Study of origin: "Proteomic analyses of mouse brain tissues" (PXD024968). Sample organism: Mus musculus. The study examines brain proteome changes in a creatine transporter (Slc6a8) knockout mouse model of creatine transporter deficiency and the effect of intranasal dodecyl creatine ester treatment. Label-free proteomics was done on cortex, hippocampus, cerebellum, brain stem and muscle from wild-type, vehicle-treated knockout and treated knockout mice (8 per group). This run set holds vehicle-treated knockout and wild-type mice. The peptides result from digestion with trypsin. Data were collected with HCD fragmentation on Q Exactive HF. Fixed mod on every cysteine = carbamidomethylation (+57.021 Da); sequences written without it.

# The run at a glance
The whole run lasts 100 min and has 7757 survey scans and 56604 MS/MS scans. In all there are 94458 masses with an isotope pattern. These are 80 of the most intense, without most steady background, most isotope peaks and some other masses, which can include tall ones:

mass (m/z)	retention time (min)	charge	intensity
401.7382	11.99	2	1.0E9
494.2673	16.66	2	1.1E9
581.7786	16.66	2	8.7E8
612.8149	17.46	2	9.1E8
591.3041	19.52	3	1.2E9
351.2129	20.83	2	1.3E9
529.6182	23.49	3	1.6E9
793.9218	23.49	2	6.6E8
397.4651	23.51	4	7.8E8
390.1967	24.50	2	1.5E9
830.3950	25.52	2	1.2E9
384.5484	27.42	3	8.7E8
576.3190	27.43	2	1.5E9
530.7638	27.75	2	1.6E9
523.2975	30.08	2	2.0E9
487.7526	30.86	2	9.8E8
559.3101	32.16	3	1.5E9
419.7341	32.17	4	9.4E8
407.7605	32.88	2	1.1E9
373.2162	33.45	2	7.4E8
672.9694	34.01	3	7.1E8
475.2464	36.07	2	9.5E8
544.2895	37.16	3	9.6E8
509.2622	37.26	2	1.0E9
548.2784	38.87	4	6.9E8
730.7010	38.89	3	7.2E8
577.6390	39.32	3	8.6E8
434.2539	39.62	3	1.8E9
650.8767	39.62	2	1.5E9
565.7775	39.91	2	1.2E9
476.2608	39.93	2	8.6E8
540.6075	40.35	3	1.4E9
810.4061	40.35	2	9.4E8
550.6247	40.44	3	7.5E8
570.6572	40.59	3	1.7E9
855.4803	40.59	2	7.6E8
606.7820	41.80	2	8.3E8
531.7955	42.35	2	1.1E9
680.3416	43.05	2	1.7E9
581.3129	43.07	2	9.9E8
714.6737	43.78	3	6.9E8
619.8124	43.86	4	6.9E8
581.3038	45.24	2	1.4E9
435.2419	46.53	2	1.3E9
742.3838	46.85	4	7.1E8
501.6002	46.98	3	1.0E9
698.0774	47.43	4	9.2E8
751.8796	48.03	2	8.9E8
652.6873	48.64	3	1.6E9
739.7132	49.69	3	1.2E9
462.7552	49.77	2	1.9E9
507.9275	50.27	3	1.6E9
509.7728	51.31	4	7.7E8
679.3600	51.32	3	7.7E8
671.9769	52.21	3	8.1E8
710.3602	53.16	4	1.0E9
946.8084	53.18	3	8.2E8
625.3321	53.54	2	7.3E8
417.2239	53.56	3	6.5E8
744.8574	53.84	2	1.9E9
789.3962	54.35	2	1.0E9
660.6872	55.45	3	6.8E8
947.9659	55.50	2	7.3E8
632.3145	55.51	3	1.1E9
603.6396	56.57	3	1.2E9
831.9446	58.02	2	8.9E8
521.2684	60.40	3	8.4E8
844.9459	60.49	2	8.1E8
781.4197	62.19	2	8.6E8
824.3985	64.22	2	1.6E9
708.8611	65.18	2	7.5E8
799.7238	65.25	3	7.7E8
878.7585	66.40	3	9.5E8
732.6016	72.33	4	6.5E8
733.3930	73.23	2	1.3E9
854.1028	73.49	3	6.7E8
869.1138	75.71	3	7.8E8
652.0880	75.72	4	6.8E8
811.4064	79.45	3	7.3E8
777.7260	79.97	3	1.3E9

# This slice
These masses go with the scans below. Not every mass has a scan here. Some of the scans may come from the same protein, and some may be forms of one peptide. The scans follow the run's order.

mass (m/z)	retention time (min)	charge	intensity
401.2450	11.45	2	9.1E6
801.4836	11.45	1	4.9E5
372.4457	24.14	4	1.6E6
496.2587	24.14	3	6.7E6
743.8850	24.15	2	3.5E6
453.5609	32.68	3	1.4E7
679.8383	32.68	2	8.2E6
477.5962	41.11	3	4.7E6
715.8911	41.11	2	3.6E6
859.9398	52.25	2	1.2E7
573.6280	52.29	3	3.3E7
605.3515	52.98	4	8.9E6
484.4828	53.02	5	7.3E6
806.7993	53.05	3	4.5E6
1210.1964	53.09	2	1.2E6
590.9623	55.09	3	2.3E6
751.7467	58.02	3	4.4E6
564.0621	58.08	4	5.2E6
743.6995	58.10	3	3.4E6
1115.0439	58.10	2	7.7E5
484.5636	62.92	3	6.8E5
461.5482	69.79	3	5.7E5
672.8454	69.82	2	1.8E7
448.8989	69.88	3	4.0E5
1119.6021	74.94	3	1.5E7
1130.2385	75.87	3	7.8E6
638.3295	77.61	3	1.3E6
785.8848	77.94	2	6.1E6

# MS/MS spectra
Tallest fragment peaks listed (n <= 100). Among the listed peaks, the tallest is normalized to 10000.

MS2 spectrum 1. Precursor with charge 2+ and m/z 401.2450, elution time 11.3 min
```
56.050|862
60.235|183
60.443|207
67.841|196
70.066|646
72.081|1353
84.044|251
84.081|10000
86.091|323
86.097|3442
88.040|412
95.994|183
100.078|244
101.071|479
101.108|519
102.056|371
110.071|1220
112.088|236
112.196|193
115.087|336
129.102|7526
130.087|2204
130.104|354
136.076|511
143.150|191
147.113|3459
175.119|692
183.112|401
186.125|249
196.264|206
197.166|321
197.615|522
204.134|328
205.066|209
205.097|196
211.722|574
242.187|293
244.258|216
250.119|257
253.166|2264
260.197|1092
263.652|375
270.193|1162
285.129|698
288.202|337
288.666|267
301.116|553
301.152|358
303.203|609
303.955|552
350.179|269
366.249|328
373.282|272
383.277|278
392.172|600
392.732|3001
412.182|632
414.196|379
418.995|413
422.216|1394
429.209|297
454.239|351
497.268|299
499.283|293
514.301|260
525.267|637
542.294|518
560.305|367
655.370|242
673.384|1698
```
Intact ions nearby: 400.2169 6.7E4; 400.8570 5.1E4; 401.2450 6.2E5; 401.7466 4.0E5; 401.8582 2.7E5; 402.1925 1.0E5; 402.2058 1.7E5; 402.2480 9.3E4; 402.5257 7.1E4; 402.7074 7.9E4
Match: KGDQILK
Confidence: 0.99
Source protein: Titin (Ttn, A2ASS6)
Fragment matches: 147.113 [y1 +K], 260.197 [y2 +L], 373.282 [y3 +I], 673.384 [y6 +GDQ], 186.125 [b2 +KG], 301.152 [b3 +D], 429.209 [b4 +Q], 542.294 [b5 +I], 655.370 [b6 +L], 129.102 [y1-H2O], 130.087 [y1-NH3], 242.187 [y2-H2O], 412.182 [b4-NH3], 525.267 [b5-NH3], 101.108 [a1], 514.301 [a5], 392.732 [precursor-NH3++], 301.116 [int GDQ], 414.196 [int GDQI], 84.044 [imm(Q-NH3)], 84.081 [imm(K-NH3)], 86.097 [imm(L/I)], 88.040 [imm(D)], 101.071 [imm(Q)], 130.104 [y1-H2O 13C]

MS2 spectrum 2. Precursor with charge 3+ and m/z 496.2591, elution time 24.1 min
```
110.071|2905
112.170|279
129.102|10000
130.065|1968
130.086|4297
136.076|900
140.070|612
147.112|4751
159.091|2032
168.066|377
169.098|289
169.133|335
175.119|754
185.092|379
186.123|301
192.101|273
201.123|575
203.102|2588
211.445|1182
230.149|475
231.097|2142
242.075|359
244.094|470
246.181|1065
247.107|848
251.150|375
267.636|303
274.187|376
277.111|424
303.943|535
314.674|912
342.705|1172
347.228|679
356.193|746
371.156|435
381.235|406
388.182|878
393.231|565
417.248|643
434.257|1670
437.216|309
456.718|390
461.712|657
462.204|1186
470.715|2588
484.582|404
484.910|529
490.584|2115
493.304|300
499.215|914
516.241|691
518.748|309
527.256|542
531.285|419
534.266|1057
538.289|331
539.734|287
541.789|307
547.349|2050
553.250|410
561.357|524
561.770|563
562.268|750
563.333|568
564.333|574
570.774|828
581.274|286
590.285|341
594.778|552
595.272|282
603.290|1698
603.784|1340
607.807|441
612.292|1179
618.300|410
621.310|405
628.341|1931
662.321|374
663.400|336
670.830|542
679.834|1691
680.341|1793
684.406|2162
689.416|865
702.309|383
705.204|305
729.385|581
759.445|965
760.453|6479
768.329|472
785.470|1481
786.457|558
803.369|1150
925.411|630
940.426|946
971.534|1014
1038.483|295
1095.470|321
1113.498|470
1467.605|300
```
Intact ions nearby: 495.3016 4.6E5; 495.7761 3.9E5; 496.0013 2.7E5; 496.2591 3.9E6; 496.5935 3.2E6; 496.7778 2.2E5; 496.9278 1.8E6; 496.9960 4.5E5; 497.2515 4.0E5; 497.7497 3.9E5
Match: KGSDQWTHISTVK
Confidence: 0.99
Source protein: Titin (Ttn, A2ASS6)
Fragment matches: 147.112 [y1 +K], 246.181 [y2 +V], 347.228 [y3 +T], 434.257 [y4 +S], 547.349 [y5 +I], 684.406 [y6 +H], 342.705 [y6++], 393.231 [y7++ +T], 971.534 [y8 +W], 607.807 [y10++ +DQ], 679.834 [y12++ +GS], 186.123 [b2 +KG], 388.182 [b4 +SD], 516.241 [b5 +Q], 702.309 [b6 +W], 803.369 [b7 +T], 940.426 [b8 +H], 470.715 [b8++], 527.256 [b9++ +I], 570.774 [b10++ +S], 621.310 [b11++ +T], 670.830 [b12++ +V], 129.102 [y1-H2O], 130.086 [y1-NH3], 541.789 [y9-NH3++], 169.098 [b2-NH3], 371.156 [b4-NH3], 499.215 [b5-NH3], 461.712 [b8-H2O++], 462.204 [b8-NH3++], 518.748 [b9-NH3++], 561.770 [b10-H2O++], 562.268 [b10-NH3++], 612.292 [b11-H2O++], 662.321 [b12-NH3++], 490.584 [precursor-NH3+++], 201.123 [int IS], 244.094 [int DQ], 251.150 [int HI], 553.250 [int QWTH], 110.071 [imm(H)], 159.091 [imm(W)], 680.341 [y12++ 13C]

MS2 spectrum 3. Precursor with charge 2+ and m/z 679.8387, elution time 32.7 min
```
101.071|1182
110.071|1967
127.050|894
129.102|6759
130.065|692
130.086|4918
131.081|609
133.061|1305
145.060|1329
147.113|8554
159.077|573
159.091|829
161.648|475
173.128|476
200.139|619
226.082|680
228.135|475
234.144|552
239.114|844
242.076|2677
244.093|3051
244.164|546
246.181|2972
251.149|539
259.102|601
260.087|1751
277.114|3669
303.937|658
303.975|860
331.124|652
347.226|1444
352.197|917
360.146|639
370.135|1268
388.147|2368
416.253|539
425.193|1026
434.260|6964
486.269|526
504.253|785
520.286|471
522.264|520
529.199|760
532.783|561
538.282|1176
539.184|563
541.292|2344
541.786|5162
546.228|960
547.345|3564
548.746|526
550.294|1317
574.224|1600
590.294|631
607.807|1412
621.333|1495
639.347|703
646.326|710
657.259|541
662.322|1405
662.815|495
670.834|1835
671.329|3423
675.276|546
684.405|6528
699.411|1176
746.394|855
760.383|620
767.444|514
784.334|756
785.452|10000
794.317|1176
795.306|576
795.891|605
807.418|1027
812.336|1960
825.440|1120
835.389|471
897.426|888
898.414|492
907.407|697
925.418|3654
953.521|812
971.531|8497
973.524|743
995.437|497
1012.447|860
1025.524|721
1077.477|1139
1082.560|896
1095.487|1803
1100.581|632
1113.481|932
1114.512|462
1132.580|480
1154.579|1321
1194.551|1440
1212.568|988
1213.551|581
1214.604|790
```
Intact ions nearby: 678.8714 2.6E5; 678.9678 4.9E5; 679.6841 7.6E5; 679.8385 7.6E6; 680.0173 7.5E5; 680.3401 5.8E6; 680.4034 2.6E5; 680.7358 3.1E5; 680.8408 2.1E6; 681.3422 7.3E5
Compared with scan 2, the neutral mass is about 128.09 Da lighter. The peaks in common include scan 2's y1, y2, y3, y4, y5, y6, y8 and y10++. Moved by the same mass: scan 2's b4 to 260.087 (b3 here), b5 to 388.147 (b4 here), b6 to 574.224 (b5 here), b7 to 675.276 (b6 here), b8 to 812.336 (b7 here).
Match: GSDQWTHISTVK
Confidence: 0.99
Source protein: Titin (Ttn, A2ASS6)
Fragment matches: 147.113 [y1 +K], 246.181 [y2 +V], 347.226 [y3 +T], 434.260 [y4 +S], 547.345 [y5 +I], 684.405 [y6 +H], 785.452 [y7 +T], 971.531 [y8 +W], 486.269 [y8++], 550.294 [y9++ +Q], 1214.604 [y10 +D], 607.807 [y10++], 145.060 [b2 +GS], 260.087 [b3 +D], 388.147 [b4 +Q], 574.224 [b5 +W], 675.276 [b6 +T], 812.336 [b7 +H], 925.418 [b8 +I], 1012.447 [b9 +S], 1113.481 [b10 +T], 1212.568 [b11 +V], 129.102 [y1-H2O], 130.086 [y1-NH3], 416.253 [y4-H2O], 767.444 [y7-H2O], 953.521 [y8-H2O], 1082.560 [y9-NH3], 541.292 [y9-H2O++], 541.786 [y9-NH3++], 127.050 [b2-H2O], 242.076 [b3-H2O], 370.135 [b4-H2O], 657.259 [b6-H2O], 794.317 [b7-H2O], 795.306 [b7-NH3], 907.407 [b8-H2O], 1095.487 [b10-H2O], 1194.551 [b11-H2O], 546.228 [a5], 784.334 [a7], 897.426 [a8], 670.834 [precursor-H2O++], 671.329 [precursor-NH3++], 239.114 [int TH], 244.093 [int DQ], 251.149 [int HI], 331.124 [int SDQ], 352.197 [int THI], 425.193 [int WTH], 101.071 [imm(Q)], 110.071 [imm(H)], 159.091 [imm(W)]

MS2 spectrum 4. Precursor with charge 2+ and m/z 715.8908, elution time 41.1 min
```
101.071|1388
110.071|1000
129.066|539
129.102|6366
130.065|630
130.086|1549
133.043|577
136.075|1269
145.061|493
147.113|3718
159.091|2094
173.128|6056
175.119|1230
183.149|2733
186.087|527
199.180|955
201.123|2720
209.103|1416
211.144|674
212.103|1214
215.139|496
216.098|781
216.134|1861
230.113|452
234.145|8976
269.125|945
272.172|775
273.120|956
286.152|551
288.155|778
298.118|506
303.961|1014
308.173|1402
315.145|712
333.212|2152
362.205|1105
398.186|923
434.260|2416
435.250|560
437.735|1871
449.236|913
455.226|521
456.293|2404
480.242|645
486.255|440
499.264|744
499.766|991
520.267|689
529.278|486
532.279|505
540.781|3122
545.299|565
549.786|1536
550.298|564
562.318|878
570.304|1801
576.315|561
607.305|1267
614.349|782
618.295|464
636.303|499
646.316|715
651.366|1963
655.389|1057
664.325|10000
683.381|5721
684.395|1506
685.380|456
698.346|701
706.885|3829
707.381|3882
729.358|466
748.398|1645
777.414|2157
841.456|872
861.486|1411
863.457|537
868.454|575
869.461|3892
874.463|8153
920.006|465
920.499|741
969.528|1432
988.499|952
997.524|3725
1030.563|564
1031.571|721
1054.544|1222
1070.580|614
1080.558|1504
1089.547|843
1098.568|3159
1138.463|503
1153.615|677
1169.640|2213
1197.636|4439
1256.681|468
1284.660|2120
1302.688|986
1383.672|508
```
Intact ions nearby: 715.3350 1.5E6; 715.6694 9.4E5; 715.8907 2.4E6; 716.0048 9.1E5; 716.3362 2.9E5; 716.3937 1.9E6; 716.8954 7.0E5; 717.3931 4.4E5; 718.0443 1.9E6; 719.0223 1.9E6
Match: ERNGILWQTVSK
Confidence: 0.99
Source protein: Titin (Ttn, A2ASS6)
Fragment matches: 147.113 [y1 +K], 234.145 [y2 +S], 333.212 [y3 +V], 434.260 [y4 +T], 562.318 [y5 +Q], 748.398 [y6 +W], 861.486 [y7 +L], 651.366 [y11++], 286.152 [b2 +ER], 570.304 [b5 +NGI], 683.381 [b6 +L], 869.461 [b7 +W], 997.524 [b8 +Q], 499.264 [b8++], 1098.568 [b9 +T], 549.786 [b9++], 1197.636 [b10 +V], 1284.660 [b11 +S], 129.102 [y1-H2O], 130.086 [y1-NH3], 216.134 [y2-H2O], 269.125 [b2-NH3], 1080.558 [b9-H2O], 540.781 [b9-H2O++], 655.389 [a6], 969.528 [a8], 1070.580 [a9], 1169.640 [a10], 1256.681 [a11], 706.885 [precursor-H2O++], 707.381 [precursor-NH3++], 212.103 [int QT-H2O], 230.113 [int QT], 315.145 [int WQ], 529.278 [int LWQT], 101.071 [imm(Q)], 159.091 [imm(W)]
Looks chimeric with: SLSGQYSCTATNPIGSASSGAK, charge 3, m/z 715.34; its peaks: 201.123 [b2], 288.155 [b3], 362.205 [y4], 449.236 [y5], 607.305 [y7], 636.303 [b6], 664.325 [y8], 777.414 [y9], 874.463 [y10], 988.499 [y11], 1089.547 [y12]

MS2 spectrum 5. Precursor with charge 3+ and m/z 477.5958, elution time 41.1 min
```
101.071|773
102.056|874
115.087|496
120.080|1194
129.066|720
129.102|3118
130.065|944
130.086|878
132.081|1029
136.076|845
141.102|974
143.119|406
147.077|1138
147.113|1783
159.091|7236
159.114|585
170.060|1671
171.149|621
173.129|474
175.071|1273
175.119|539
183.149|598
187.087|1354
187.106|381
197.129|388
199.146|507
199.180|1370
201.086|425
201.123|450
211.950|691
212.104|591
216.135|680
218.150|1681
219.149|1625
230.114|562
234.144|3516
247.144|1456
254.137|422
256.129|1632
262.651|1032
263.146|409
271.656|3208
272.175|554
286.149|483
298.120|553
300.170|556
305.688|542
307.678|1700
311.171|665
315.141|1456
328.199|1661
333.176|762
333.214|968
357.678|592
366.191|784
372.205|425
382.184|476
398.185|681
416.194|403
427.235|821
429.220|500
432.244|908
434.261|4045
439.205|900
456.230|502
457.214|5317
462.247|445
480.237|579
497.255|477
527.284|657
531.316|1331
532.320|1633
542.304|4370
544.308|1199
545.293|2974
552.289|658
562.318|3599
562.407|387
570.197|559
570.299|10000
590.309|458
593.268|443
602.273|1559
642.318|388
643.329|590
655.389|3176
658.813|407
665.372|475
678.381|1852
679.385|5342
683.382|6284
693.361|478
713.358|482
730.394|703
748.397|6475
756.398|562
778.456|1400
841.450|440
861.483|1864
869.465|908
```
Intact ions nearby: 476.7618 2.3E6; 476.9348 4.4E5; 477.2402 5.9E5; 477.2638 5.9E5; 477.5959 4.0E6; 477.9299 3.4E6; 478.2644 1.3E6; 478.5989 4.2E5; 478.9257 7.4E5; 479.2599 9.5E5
Same neutral mass as scan 4, at another charge and at about the same time. Shared peaks include scan 4's b7, y1, y2, y3, y4, y5, y6 and y7.
Match: ERNGILWQTVSK
Confidence: 0.99
Source protein: Titin (Ttn, A2ASS6)
Fragment matches: 147.113 [y1 +K], 234.144 [y2 +S], 333.214 [y3 +V], 434.261 [y4 +T], 562.318 [y5 +Q], 748.397 [y6 +W], 861.483 [y7 +L], 286.149 [b2 +ER], 457.214 [b4 +NG], 570.299 [b5 +I], 683.382 [b6 +L], 869.465 [b7 +W], 129.102 [y1-H2O], 130.086 [y1-NH3], 216.135 [y2-H2O], 544.308 [y5-H2O], 545.293 [y5-NH3], 730.394 [y6-H2O], 366.191 [y6-NH3++], 382.184 [b3-H2O], 439.205 [b4-H2O], 552.289 [b5-H2O], 665.372 [b6-H2O], 102.056 [a1], 429.220 [a4], 542.304 [a5], 655.389 [a6], 159.114 [int VS-CO], 173.129 [int TV-CO], 187.106 [int VS], 201.123 [int TV], 212.104 [int QT-H2O], 230.114 [int QT], 272.175 [int LW-CO], 300.170 [int LW], 398.185 [int WQT-H2O], 416.194 [int WQT], 101.071 [imm(Q)], 159.091 [imm(W)]
Looks chimeric with: SSVFVVDAK, charge 2, m/z 476.26; its peaks: 175.071 [b2], 218.150 [y2], 333.176 [y3], 432.244 [y4], 531.316 [y5], 678.381 [y6]

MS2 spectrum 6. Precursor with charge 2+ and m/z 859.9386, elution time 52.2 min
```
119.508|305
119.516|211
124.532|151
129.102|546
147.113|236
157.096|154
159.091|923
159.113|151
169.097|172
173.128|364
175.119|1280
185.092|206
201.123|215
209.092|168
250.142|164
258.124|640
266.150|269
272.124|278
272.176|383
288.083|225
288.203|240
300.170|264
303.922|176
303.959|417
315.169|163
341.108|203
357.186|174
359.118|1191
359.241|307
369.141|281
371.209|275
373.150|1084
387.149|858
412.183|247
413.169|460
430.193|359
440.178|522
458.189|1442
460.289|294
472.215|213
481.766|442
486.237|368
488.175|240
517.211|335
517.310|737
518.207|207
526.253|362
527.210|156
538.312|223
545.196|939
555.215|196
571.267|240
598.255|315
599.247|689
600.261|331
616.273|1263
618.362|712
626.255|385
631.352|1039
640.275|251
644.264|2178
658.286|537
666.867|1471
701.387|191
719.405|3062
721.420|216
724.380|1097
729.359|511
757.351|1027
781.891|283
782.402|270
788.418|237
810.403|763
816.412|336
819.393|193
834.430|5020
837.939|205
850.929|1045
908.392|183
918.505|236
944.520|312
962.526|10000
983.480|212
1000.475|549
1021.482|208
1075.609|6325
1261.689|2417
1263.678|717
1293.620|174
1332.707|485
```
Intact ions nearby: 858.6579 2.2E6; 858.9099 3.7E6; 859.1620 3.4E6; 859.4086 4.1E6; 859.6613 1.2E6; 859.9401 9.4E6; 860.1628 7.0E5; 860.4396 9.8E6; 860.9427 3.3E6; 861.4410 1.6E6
Match: VGDDAWIKDTTGTALR
Confidence: 0.99
Source protein: Titin (Ttn, A2ASS6)
Fragment matches: 175.119 [y1 +R], 288.203 [y2 +L], 359.241 [y3 +A], 460.289 [y4 +T], 517.310 [y5 +G], 618.362 [y6 +T], 719.405 [y7 +T], 834.430 [y8 +D], 962.526 [y9 +K], 481.766 [y9++], 1075.609 [y10 +I], 538.312 [y10++], 1261.689 [y11 +W], 631.352 [y11++], 666.867 [y12++ +A], 724.380 [y13++ +D], 781.891 [y14++ +D], 810.403 [y15++ +G], 157.096 [b2 +VG], 272.124 [b3 +D], 387.149 [b4 +D], 458.189 [b5 +A], 644.264 [b6 +W], 757.351 [b7 +I], 1000.475 [b9 +KD], 701.387 [y7-H2O], 816.412 [y8-H2O], 944.520 [y9-H2O], 369.141 [b4-H2O], 440.178 [b5-H2O], 626.255 [b6-H2O], 129.102 [a2], 430.193 [a5], 616.273 [a6], 729.359 [a7], 850.929 [precursor-H2O++], 258.124 [int AW], 272.176 [int WI-CO], 288.083 [int GDD], 300.170 [int WI], 359.118 [int GDDA], 371.209 [int AWI], 373.150 [int DAW], 486.237 [int DAWI], 488.175 [int DDAW], 159.091 [imm(W)]

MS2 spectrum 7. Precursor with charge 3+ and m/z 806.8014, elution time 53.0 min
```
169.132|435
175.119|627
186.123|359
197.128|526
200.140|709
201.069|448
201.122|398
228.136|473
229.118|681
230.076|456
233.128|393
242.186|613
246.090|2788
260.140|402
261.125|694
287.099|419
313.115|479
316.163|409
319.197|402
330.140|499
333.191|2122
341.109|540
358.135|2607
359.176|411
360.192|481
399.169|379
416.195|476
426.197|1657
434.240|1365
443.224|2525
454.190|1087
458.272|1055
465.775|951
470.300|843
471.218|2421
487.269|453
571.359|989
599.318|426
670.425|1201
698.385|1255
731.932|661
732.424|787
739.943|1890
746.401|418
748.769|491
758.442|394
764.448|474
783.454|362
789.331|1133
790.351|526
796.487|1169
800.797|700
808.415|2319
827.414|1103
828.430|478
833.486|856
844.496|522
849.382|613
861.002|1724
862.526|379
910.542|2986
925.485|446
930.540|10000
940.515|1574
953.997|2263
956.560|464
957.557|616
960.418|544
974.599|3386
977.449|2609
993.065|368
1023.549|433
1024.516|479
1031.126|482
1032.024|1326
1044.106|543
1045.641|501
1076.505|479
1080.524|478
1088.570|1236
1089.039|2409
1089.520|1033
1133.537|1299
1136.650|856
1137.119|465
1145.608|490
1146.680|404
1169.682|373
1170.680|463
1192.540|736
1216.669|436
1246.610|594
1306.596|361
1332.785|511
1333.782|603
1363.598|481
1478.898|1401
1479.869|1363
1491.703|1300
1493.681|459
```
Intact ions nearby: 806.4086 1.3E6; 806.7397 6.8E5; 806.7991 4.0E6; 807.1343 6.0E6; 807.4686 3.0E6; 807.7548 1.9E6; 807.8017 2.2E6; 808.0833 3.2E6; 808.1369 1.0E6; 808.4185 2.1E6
Match: AGDNIKVEIPVLGRPKPTVTWK
Confidence: 0.99
Source protein: Titin (Ttn, A2ASS6)
Fragment matches: 333.191 [y2 +WK], 434.240 [y3 +T], 956.560 [y8], 1169.682 [y10 +GR], 1478.898 [y13 +PVL], 739.943 [y13++], 796.487 [y14++ +I], 861.002 [y15++ +E], 910.542 [y16++ +V], 974.599 [y17++ +K], 1031.126 [y18++ +I], 358.135 [b4], 471.218 [b5 +I], 599.318 [b6 +K], 698.385 [b7 +V], 827.414 [b8 +E], 940.515 [b9 +I], 1136.650 [b11 +PV], 731.932 [b14++ +LGR], 844.496 [b16++ +PK], 993.065 [b19++ +PTV], 316.163 [y2-NH3], 341.109 [b4-NH3], 454.190 [b5-NH3], 330.140 [a4], 443.224 [a5], 800.797 [precursor-H2O+++], 287.099 [int GDN], 1170.680 [y10 13C]
Looks chimeric with: IKEVTERAEDEEEINAELTAK, charge 3, m/z 806.40; its peaks: 242.186 [b2], 319.197 [y3], 470.300 [b4], 746.401 [y7], 1246.610 [y11]

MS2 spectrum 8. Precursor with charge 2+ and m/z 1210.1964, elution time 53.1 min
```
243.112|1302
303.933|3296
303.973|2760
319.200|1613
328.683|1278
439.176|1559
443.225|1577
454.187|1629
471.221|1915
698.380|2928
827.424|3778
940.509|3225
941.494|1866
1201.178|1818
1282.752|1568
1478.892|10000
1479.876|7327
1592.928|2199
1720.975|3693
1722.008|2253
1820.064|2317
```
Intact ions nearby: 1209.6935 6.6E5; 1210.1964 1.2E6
Match: AGDNIKVEIPVLGRPKPTVTWK via the M+1 peak
Confidence: 0.90
Source protein: Titin (Ttn, A2ASS6)
Fragment matches: 1282.752 [y11], 1478.892 [y13 +PV], 1820.064 [y16 +VEI], 471.221 [b5], 698.380 [b7 +KV], 827.424 [b8 +E], 940.509 [b9 +I], 454.187 [b5-NH3], 443.225 [a5], 1201.178 [precursor-NH3++]

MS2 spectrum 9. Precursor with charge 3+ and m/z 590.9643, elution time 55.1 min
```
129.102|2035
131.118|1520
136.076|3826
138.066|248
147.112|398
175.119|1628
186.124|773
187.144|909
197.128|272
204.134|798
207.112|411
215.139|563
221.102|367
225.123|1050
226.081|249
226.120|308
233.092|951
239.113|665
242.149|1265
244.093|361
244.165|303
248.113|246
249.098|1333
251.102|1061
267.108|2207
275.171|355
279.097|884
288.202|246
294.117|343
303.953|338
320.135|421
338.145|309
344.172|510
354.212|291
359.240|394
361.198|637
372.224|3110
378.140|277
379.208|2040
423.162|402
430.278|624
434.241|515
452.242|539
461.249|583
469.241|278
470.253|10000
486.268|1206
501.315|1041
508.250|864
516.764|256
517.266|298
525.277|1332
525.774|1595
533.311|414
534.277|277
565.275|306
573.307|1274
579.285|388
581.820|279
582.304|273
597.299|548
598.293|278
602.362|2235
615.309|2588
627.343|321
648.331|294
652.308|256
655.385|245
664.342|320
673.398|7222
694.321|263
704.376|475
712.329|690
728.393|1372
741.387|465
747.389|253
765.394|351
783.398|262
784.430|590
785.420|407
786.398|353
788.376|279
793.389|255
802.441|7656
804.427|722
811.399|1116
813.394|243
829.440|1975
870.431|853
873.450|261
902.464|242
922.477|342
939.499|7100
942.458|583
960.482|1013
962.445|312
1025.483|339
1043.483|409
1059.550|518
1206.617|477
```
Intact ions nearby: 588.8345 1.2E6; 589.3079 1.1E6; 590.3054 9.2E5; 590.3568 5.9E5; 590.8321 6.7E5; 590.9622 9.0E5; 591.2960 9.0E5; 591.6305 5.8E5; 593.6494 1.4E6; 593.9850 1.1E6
Match: YDTGKFVMTIENPAGK
Confidence: 0.99
Source protein: Titin (Ttn, A2ASS6)
Fragment matches: 147.112 [y1 +K], 204.134 [y2 +G], 275.171 [y3 +A], 372.224 [y4 +P], 486.268 [y5 +N], 615.309 [y6 +E], 728.393 [y7 +I], 829.440 [y8 +T], 960.482 [y9 +M], 1059.550 [y10 +V], 1206.617 [y11 +F], 279.097 [b2 +YD], 712.329 [b6], 811.399 [b7 +V], 1043.483 [b9 +MT], 129.102 [y1-H2O], 186.124 [y2-H2O], 354.212 [y4-H2O], 469.241 [y5-NH3], 597.299 [y6-H2O], 694.321 [b6-H2O], 793.389 [b7-H2O], 1025.483 [b9-H2O], 251.102 [a2], 783.398 [a7], 226.120 [int PAG], 434.241 [int TGKF], 136.076 [imm(Y)]
Looks chimeric with: VRELENEVENEQKR, charge 3, m/z 591.30; its peaks: 175.119 [y1], 627.343 [b5], 741.387 [b6], 870.431 [b7], 902.464 [y7]

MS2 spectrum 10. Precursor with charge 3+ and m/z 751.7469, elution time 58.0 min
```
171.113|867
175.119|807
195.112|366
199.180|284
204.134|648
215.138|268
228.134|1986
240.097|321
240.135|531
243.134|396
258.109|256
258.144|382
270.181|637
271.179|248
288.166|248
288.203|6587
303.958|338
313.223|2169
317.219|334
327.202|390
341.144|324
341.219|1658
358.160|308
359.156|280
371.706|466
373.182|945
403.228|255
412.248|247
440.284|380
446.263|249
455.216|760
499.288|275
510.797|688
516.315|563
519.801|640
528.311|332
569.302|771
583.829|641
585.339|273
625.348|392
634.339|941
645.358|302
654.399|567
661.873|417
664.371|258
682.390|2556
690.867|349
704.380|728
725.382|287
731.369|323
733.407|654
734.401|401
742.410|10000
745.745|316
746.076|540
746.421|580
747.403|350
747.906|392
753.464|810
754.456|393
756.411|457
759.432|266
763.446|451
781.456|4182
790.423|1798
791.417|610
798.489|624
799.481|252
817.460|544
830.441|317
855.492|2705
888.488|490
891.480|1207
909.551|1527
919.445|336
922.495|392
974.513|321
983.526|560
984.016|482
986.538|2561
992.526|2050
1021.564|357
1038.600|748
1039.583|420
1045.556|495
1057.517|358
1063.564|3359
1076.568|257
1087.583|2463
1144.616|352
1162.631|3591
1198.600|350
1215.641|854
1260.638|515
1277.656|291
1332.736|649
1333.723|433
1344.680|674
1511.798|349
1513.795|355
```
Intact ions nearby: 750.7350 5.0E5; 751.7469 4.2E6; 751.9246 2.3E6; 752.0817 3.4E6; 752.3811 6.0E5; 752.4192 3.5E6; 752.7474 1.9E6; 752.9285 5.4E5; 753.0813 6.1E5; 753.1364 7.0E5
Match: ESRPVIVKEQTMLPELDLR
Confidence: 0.99
Source protein: Titin (Ttn, A2ASS6)
Fragment matches: 175.119 [y1 +R], 288.203 [y2 +L], 403.228 [y3 +D], 516.315 [y4 +L], 645.358 [y5 +E], 742.410 [y6 +P], 371.706 [y6++], 855.492 [y7 +L], 986.538 [y8 +M], 1087.583 [y9 +T], 1215.641 [y10 +Q], 1344.680 [y11 +E], 373.182 [b3 +ESR], 569.302 [b5 +PV], 682.390 [b6 +I], 781.456 [b7 +V], 909.551 [b8 +K], 1038.600 [b9 +E], 519.801 [b9++], 583.829 [b10++ +Q], 1511.798 [b13 +TML], 756.411 [b13++], 983.526 [b17++], 271.179 [y2-NH3], 499.288 [y4-NH3], 725.382 [y6-NH3], 1198.600 [y10-NH3], 664.371 [b6-H2O], 763.446 [b7-H2O], 1021.564 [b9-NH3], 510.797 [b9-H2O++], 625.348 [b11-H2O++], 690.867 [b12-H2O++], 747.403 [b13-H2O++], 747.906 [b13-NH3++], 974.513 [b17-H2O++], 753.464 [a7], 745.745 [precursor-H2O+++], 746.076 [precursor-NH3+++], 215.138 [int EL-CO], 240.097 [int EQ-H2O], 240.135 [int KE-H2O], 243.134 [int EL], 258.109 [int EQ], 258.144 [int KE], 341.144 [int EQT-H2O], 358.160 [int ELD], 359.156 [int EQT], 455.216 [int PELD]
Looks chimeric with: AVGIVATTGVSTEIGK, charge 2, m/z 751.92; its peaks: 171.113 [b2], 204.134 [y2], 228.134 [b3], 317.219 [y3], 341.219 [b4], 440.284 [b5], 446.263 [y4], 634.339 [y6], 733.407 [y7], 891.480 [y9], 992.526 [y10], 1063.564 [y11], 1162.631 [y12], 1332.736 [y14]

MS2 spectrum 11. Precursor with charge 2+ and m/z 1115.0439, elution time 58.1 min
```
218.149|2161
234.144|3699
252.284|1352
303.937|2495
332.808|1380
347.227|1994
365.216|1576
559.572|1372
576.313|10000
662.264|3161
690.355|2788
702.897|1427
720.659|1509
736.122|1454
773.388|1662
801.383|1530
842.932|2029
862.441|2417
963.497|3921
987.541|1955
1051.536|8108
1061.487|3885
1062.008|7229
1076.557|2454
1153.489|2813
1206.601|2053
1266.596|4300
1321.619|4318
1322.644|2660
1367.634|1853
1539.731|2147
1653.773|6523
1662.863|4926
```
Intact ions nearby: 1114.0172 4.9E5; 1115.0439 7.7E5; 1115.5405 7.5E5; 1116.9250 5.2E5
Match: DSSRTDSGAYILTATNPGGFAK
Confidence: 0.90
Source protein: Titin (Ttn, A2ASS6)
Fragment matches: 218.149 [y2 +AK], 365.216 [y3 +F], 576.313 [y6 +PGG], 690.355 [y7 +N], 862.441 [y9 +AT], 963.497 [y10 +T], 1076.557 [y11 +L], 662.264 [b6], 1266.596 [b12], 1367.634 [b13 +T], 1539.731 [b15 +AT], 1653.773 [b16 +N], 773.388 [y8-H2O]

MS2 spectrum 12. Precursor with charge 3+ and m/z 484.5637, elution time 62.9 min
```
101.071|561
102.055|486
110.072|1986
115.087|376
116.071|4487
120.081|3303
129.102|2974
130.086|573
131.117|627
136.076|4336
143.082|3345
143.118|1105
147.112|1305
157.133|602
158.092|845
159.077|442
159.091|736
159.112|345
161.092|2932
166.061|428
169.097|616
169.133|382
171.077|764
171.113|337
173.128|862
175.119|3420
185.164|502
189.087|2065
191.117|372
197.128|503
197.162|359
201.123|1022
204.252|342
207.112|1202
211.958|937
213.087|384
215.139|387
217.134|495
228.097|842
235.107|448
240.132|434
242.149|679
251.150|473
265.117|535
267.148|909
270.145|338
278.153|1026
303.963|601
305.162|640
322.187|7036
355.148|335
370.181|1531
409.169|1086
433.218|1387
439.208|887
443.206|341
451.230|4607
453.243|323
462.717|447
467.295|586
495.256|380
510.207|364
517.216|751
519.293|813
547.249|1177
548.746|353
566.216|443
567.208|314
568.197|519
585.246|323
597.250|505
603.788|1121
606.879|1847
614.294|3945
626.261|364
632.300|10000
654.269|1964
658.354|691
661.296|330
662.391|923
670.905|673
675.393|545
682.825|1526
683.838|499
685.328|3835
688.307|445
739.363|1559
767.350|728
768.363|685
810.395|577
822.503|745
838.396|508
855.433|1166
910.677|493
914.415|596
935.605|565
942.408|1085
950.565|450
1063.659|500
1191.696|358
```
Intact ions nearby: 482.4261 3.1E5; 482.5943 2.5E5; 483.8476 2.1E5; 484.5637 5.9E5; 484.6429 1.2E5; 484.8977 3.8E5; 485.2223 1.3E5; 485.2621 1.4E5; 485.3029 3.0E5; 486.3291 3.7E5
Match: STGLTDGIAYEFR and a sodium ion in place of a proton (+21.982 Da), position not fixed by the fragments
Confidence: 0.90
Source protein: Titin (Ttn, A2ASS6)
Fragment matches: 175.119 [y1 +R], 322.187 [y2 +F], 451.230 [y3 +E], 614.294 [y4 +Y], 685.328 [y5 +A], 855.433 [y7 +GI], 547.249 [y9++ +TD(+21.98)], 603.788 [y10++ +L], 632.300 [y11++ +G], 682.825 [y12++ +T], 189.087 [b2 +ST], 597.250 [b6], 654.269 [b7 +G], 767.350 [b8 +I], 838.396 [b9 +A], 158.092 [y1-NH3], 305.162 [y2-NH3], 433.218 [y3-H2O], 171.077 [b2-H2O], 228.097 [b3-H2O], 161.092 [a2], 739.363 [a8], 810.395 [a9], 143.118 [int GL-CO], 159.077 [int TG], 171.113 [int GL], 197.128 [int LT-H2O], 207.112 [int AY-CO], 215.139 [int LT], 235.107 [int AY], 242.149 [int GIA], 409.169 [int GLTD(+21.98)], 102.055 [imm(E)], 120.081 [imm(F)], 136.076 [imm(Y)]

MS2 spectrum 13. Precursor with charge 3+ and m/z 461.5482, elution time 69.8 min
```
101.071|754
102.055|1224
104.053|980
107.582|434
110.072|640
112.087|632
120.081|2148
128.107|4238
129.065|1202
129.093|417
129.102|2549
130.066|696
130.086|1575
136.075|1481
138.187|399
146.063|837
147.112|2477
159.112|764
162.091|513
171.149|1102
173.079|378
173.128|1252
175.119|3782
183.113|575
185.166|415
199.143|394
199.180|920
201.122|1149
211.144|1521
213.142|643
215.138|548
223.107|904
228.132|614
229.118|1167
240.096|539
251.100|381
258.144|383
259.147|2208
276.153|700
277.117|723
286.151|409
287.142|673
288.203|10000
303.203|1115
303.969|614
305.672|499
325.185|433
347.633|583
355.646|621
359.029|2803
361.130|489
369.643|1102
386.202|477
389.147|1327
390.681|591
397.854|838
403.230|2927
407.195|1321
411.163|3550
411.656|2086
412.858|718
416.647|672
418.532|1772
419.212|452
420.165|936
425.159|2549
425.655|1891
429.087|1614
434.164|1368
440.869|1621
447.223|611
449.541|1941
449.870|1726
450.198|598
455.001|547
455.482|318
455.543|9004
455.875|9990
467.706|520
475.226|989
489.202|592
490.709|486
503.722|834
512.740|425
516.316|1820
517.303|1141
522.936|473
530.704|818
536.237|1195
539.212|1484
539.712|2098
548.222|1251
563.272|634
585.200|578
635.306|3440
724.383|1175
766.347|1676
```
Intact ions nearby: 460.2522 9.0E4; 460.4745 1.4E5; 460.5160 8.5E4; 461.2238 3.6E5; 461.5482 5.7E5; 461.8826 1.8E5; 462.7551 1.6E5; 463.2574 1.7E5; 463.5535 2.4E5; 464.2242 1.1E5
Compared with scan 10, the neutral mass is about 870.60 Da lighter. The peaks in common include that scan's y1, y2, y3 and y4.
Match: EQTMLPELDLR, carrying a calcium ion in place of two protons (+37.947 Da) at an undetermined site
Confidence: 0.90
Source protein: Titin (Ttn, A2ASS6)
Fragment matches: 175.119 [y1 +R], 288.203 [y2 +L], 403.230 [y3 +D], 516.316 [y4 +L], 390.681 [y6++ +PE(+37.95)], 447.223 [y7++ +L], 512.740 [y8++ +M], 563.272 [y9++ +T], 418.532 [y10+++ +Q], 386.202 [y3-NH3], 240.096 [b2-H2O], 102.055 [a1], 455.543 [precursor-H2O+++], 455.875 [precursor-NH3+++], 101.071 [imm(Q)], 104.053 [imm(M)], 112.087 [imm(R-NH3)]

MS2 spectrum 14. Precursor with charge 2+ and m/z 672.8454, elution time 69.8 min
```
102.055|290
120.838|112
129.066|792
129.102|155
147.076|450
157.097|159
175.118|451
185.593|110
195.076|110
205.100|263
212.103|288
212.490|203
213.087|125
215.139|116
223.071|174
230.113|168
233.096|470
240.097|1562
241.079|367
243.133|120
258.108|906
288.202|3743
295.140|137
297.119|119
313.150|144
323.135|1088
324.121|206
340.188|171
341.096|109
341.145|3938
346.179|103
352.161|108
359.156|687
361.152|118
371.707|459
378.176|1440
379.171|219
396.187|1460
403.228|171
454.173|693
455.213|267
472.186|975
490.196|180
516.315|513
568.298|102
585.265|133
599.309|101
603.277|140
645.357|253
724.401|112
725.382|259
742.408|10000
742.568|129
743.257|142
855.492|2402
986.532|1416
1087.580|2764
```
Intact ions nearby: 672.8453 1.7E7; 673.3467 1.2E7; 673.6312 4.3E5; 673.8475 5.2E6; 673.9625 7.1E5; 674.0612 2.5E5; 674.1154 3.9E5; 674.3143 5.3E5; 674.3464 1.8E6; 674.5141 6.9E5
Against scan 13, the neutral mass is about 37.95 Da lighter. Shared peaks include that scan's y1, y2, y3 and y4. Shifted by that mass, divided by the ion's charge: that scan's y6++ to 371.707.
Match: EQTMLPELDLR
Confidence: 0.99
Source protein: Titin (Ttn, A2ASS6)
Fragment matches: 175.118 [y1 +R], 288.202 [y2 +L], 403.228 [y3 +D], 516.315 [y4 +L], 645.357 [y5 +E], 742.408 [y6 +P], 371.707 [y6++], 855.492 [y7 +L], 986.532 [y8 +M], 1087.580 [y9 +T], 258.108 [b2 +EQ], 359.156 [b3 +T], 490.196 [b4 +M], 603.277 [b5 +L], 724.401 [y6-H2O], 725.382 [y6-NH3], 240.097 [b2-H2O], 241.079 [b2-NH3], 341.145 [b3-H2O], 472.186 [b4-H2O], 585.265 [b5-H2O], 102.055 [a1], 230.113 [a2], 205.100 [int TM-CO], 215.139 [int EL-CO], 233.096 [int TM], 243.133 [int EL], 340.188 [int LPE], 346.179 [int TML], 361.152 [int QTM], 455.213 [int PELD], 568.298 [int PELDL]

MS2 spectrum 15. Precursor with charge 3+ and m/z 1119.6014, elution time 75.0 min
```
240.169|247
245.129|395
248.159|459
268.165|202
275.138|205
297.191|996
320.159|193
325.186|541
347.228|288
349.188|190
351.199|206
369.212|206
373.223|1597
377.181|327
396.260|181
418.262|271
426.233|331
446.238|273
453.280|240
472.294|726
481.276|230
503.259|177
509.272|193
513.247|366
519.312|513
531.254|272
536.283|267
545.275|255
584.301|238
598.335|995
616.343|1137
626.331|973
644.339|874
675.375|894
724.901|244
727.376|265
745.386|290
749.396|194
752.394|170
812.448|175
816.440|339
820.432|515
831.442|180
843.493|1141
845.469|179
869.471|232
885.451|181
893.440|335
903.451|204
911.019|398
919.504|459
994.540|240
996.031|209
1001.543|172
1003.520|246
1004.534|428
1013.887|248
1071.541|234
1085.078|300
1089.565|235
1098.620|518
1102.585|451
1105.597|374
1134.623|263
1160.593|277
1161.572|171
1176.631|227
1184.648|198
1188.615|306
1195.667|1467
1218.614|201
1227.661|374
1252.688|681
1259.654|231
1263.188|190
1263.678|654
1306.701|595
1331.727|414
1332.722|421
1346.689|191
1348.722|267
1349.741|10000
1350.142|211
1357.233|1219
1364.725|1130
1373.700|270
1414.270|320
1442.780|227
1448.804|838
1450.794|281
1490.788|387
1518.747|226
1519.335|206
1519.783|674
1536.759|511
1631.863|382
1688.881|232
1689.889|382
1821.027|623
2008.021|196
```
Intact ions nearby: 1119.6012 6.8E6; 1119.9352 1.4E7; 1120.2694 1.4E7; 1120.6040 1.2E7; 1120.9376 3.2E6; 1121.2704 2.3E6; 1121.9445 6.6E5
Match: YGVGPGITSASVVANYPFKVPGPPGTPQVTAVTK
Confidence: 0.99
Source protein: Titin (Ttn, A2ASS6)
Fragment matches: 248.159 [y2 +TK], 347.228 [y3 +V], 418.262 [y4 +A], 519.312 [y5 +T], 843.493 [y8 +PQV], 1001.543 [y10 +GT], 1098.620 [y11 +P], 1195.667 [y12 +P], 598.335 [y12++], 1252.688 [y13 +G], 1349.741 [y14 +P], 675.375 [y14++], 1448.804 [y15 +V], 724.901 [y15++], 1821.027 [y18 +PFK], 911.019 [y18++], 1085.078 [y21++ +ANY], 1134.623 [y22++ +V], 1227.661 [y24++ +SV], 1263.188 [y25++ +A], 1306.701 [y26++ +S], 1357.233 [y27++ +T], 1490.788 [y30++ +PGI], 1519.335 [y31++ +G], 320.159 [b3 +YGV], 377.181 [b4 +G], 531.254 [b6 +PG], 644.339 [b7 +I], 745.386 [b8 +T], 903.451 [b10 +SA], 1089.565 [b12 +SV], 1188.615 [b13 +V], 1259.654 [b14 +A], 1373.700 [b15 +N], 1536.759 [b16 +Y], 2008.021 [b20], 1004.534 [b20++], 1331.727 [y14-H2O], 1332.722 [y14-NH3], 1348.722 [y27-NH3++], 513.247 [b6-H2O], 626.331 [b7-H2O], 727.376 [b8-H2O], 885.451 [b10-H2O], 1071.541 [b12-H2O], 1518.747 [b16-H2O], 996.031 [b20-NH3++], 349.188 [a4], 503.259 [a6], 616.343 [a7], 245.129 [int PF], 268.165 [int PGI], 325.186 [int PQV], 351.199 [int VPGP], 369.212 [int PGIT], 373.223 [int PFK], 426.233 [int TPQV], 472.294 [int PFKV], 536.283 [int YPFK]

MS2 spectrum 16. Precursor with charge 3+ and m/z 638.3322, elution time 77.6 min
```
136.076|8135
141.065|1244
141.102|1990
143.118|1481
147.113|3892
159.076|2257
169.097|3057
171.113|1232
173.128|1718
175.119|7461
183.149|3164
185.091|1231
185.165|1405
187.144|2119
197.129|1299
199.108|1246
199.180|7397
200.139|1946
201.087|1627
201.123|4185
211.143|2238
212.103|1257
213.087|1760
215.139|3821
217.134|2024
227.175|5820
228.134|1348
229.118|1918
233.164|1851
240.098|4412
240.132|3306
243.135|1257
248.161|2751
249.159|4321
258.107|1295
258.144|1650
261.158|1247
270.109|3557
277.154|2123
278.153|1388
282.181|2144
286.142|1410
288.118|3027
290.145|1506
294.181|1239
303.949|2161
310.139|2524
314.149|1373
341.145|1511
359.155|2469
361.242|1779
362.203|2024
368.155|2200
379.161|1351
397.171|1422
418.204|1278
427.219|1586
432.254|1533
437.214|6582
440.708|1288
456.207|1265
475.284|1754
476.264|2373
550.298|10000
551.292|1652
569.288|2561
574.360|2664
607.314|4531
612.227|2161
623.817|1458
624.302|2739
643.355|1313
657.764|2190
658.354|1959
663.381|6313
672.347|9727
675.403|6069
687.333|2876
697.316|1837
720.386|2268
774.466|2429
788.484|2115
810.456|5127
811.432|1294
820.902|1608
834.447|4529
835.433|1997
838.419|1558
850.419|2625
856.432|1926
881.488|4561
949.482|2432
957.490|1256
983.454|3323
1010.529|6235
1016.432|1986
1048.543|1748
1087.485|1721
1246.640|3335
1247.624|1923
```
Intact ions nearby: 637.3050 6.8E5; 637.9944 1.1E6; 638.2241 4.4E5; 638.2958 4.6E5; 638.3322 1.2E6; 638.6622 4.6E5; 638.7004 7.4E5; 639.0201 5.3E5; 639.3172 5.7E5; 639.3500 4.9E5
Match: ASEAPLPPDSLNIMDITK via the M+1 peak
Confidence: 0.99
Source protein: Titin (Ttn, A2ASS6)
Fragment matches: 147.113 [y1 +K], 248.161 [y2 +T], 361.242 [y3 +I], 476.264 [y4 +D], 607.314 [y5 +M], 720.386 [y6 +I], 834.447 [y7 +N], 1246.640 [y11], 623.817 [y11++], 672.347 [y12++ +P], 159.076 [b2 +AS], 288.118 [b3 +E], 359.155 [b4 +A], 456.207 [b5 +P], 569.288 [b6 +L], 141.065 [b2-H2O], 270.109 [b3-H2O], 341.145 [b4-H2O], 551.292 [b6-H2O], 282.181 [int APL], 310.139 [int PPD], 397.171 [int PPDS]

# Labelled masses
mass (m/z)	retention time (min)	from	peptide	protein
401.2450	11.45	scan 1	KGDQILK	Ttn
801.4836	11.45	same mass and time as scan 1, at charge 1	KGDQILK	Ttn
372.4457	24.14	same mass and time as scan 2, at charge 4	KGSDQWTHISTVK	Ttn
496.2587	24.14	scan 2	KGSDQWTHISTVK	Ttn
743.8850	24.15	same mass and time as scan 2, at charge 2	KGSDQWTHISTVK	Ttn
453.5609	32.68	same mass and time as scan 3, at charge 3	GSDQWTHISTVK	Ttn
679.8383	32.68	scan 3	GSDQWTHISTVK	Ttn
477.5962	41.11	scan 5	ERNGILWQTVSK	Ttn
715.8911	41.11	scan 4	ERNGILWQTVSK	Ttn
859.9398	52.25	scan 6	VGDDAWIKDTTGTALR	Ttn
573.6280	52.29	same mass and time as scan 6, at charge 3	VGDDAWIKDTTGTALR	Ttn
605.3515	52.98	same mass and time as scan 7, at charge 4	AGDNIKVEIPVLGRPKPTVTWK	Ttn
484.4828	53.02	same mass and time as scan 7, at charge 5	AGDNIKVEIPVLGRPKPTVTWK	Ttn
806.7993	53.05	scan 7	AGDNIKVEIPVLGRPKPTVTWK	Ttn
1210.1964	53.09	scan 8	AGDNIKVEIPVLGRPKPTVTWK via the M+1 peak	Ttn
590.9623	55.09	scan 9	YDTGKFVMTIENPAGK	Ttn
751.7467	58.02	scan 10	ESRPVIVKEQTMLPELDLR	Ttn
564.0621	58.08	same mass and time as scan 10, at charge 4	ESRPVIVKEQTMLPELDLR	Ttn
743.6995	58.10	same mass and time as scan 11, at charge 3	DSSRTDSGAYILTATNPGGFAK	Ttn
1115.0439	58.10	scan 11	DSSRTDSGAYILTATNPGGFAK	Ttn
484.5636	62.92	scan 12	STGLTDGIAYEFR with a sodium ion in place of a proton (+21.982 Da); the site is not settled	Ttn
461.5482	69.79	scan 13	EQTMLPELDLR + a calcium ion in place of two protons (+37.947 Da) (site open)	Ttn
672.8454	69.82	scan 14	EQTMLPELDLR	Ttn
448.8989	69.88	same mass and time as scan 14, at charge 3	EQTMLPELDLR	Ttn
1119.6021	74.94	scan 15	YGVGPGITSASVVANYPFKVPGPPGTPQVTAVTK	Ttn
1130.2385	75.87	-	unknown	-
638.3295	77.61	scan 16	ASEAPLPPDSLNIMDITK via the M+1 peak	Ttn
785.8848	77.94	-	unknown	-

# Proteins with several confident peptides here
- Scans 1, 2, 3, 4, 5, 6, 7, 8, 9, 10, 11, 12, 13, 14, 15 and 16: 13 peptides of Titin (Ttn, A2ASS6). These scans cover residues 22503-22518, 22629-22644, 22750-22767, 22795-22807, 22839-22857, 22868-22896, 23028-23061, 23088-23099, 23109-23121 and 23312-23333 of its 35213 residues.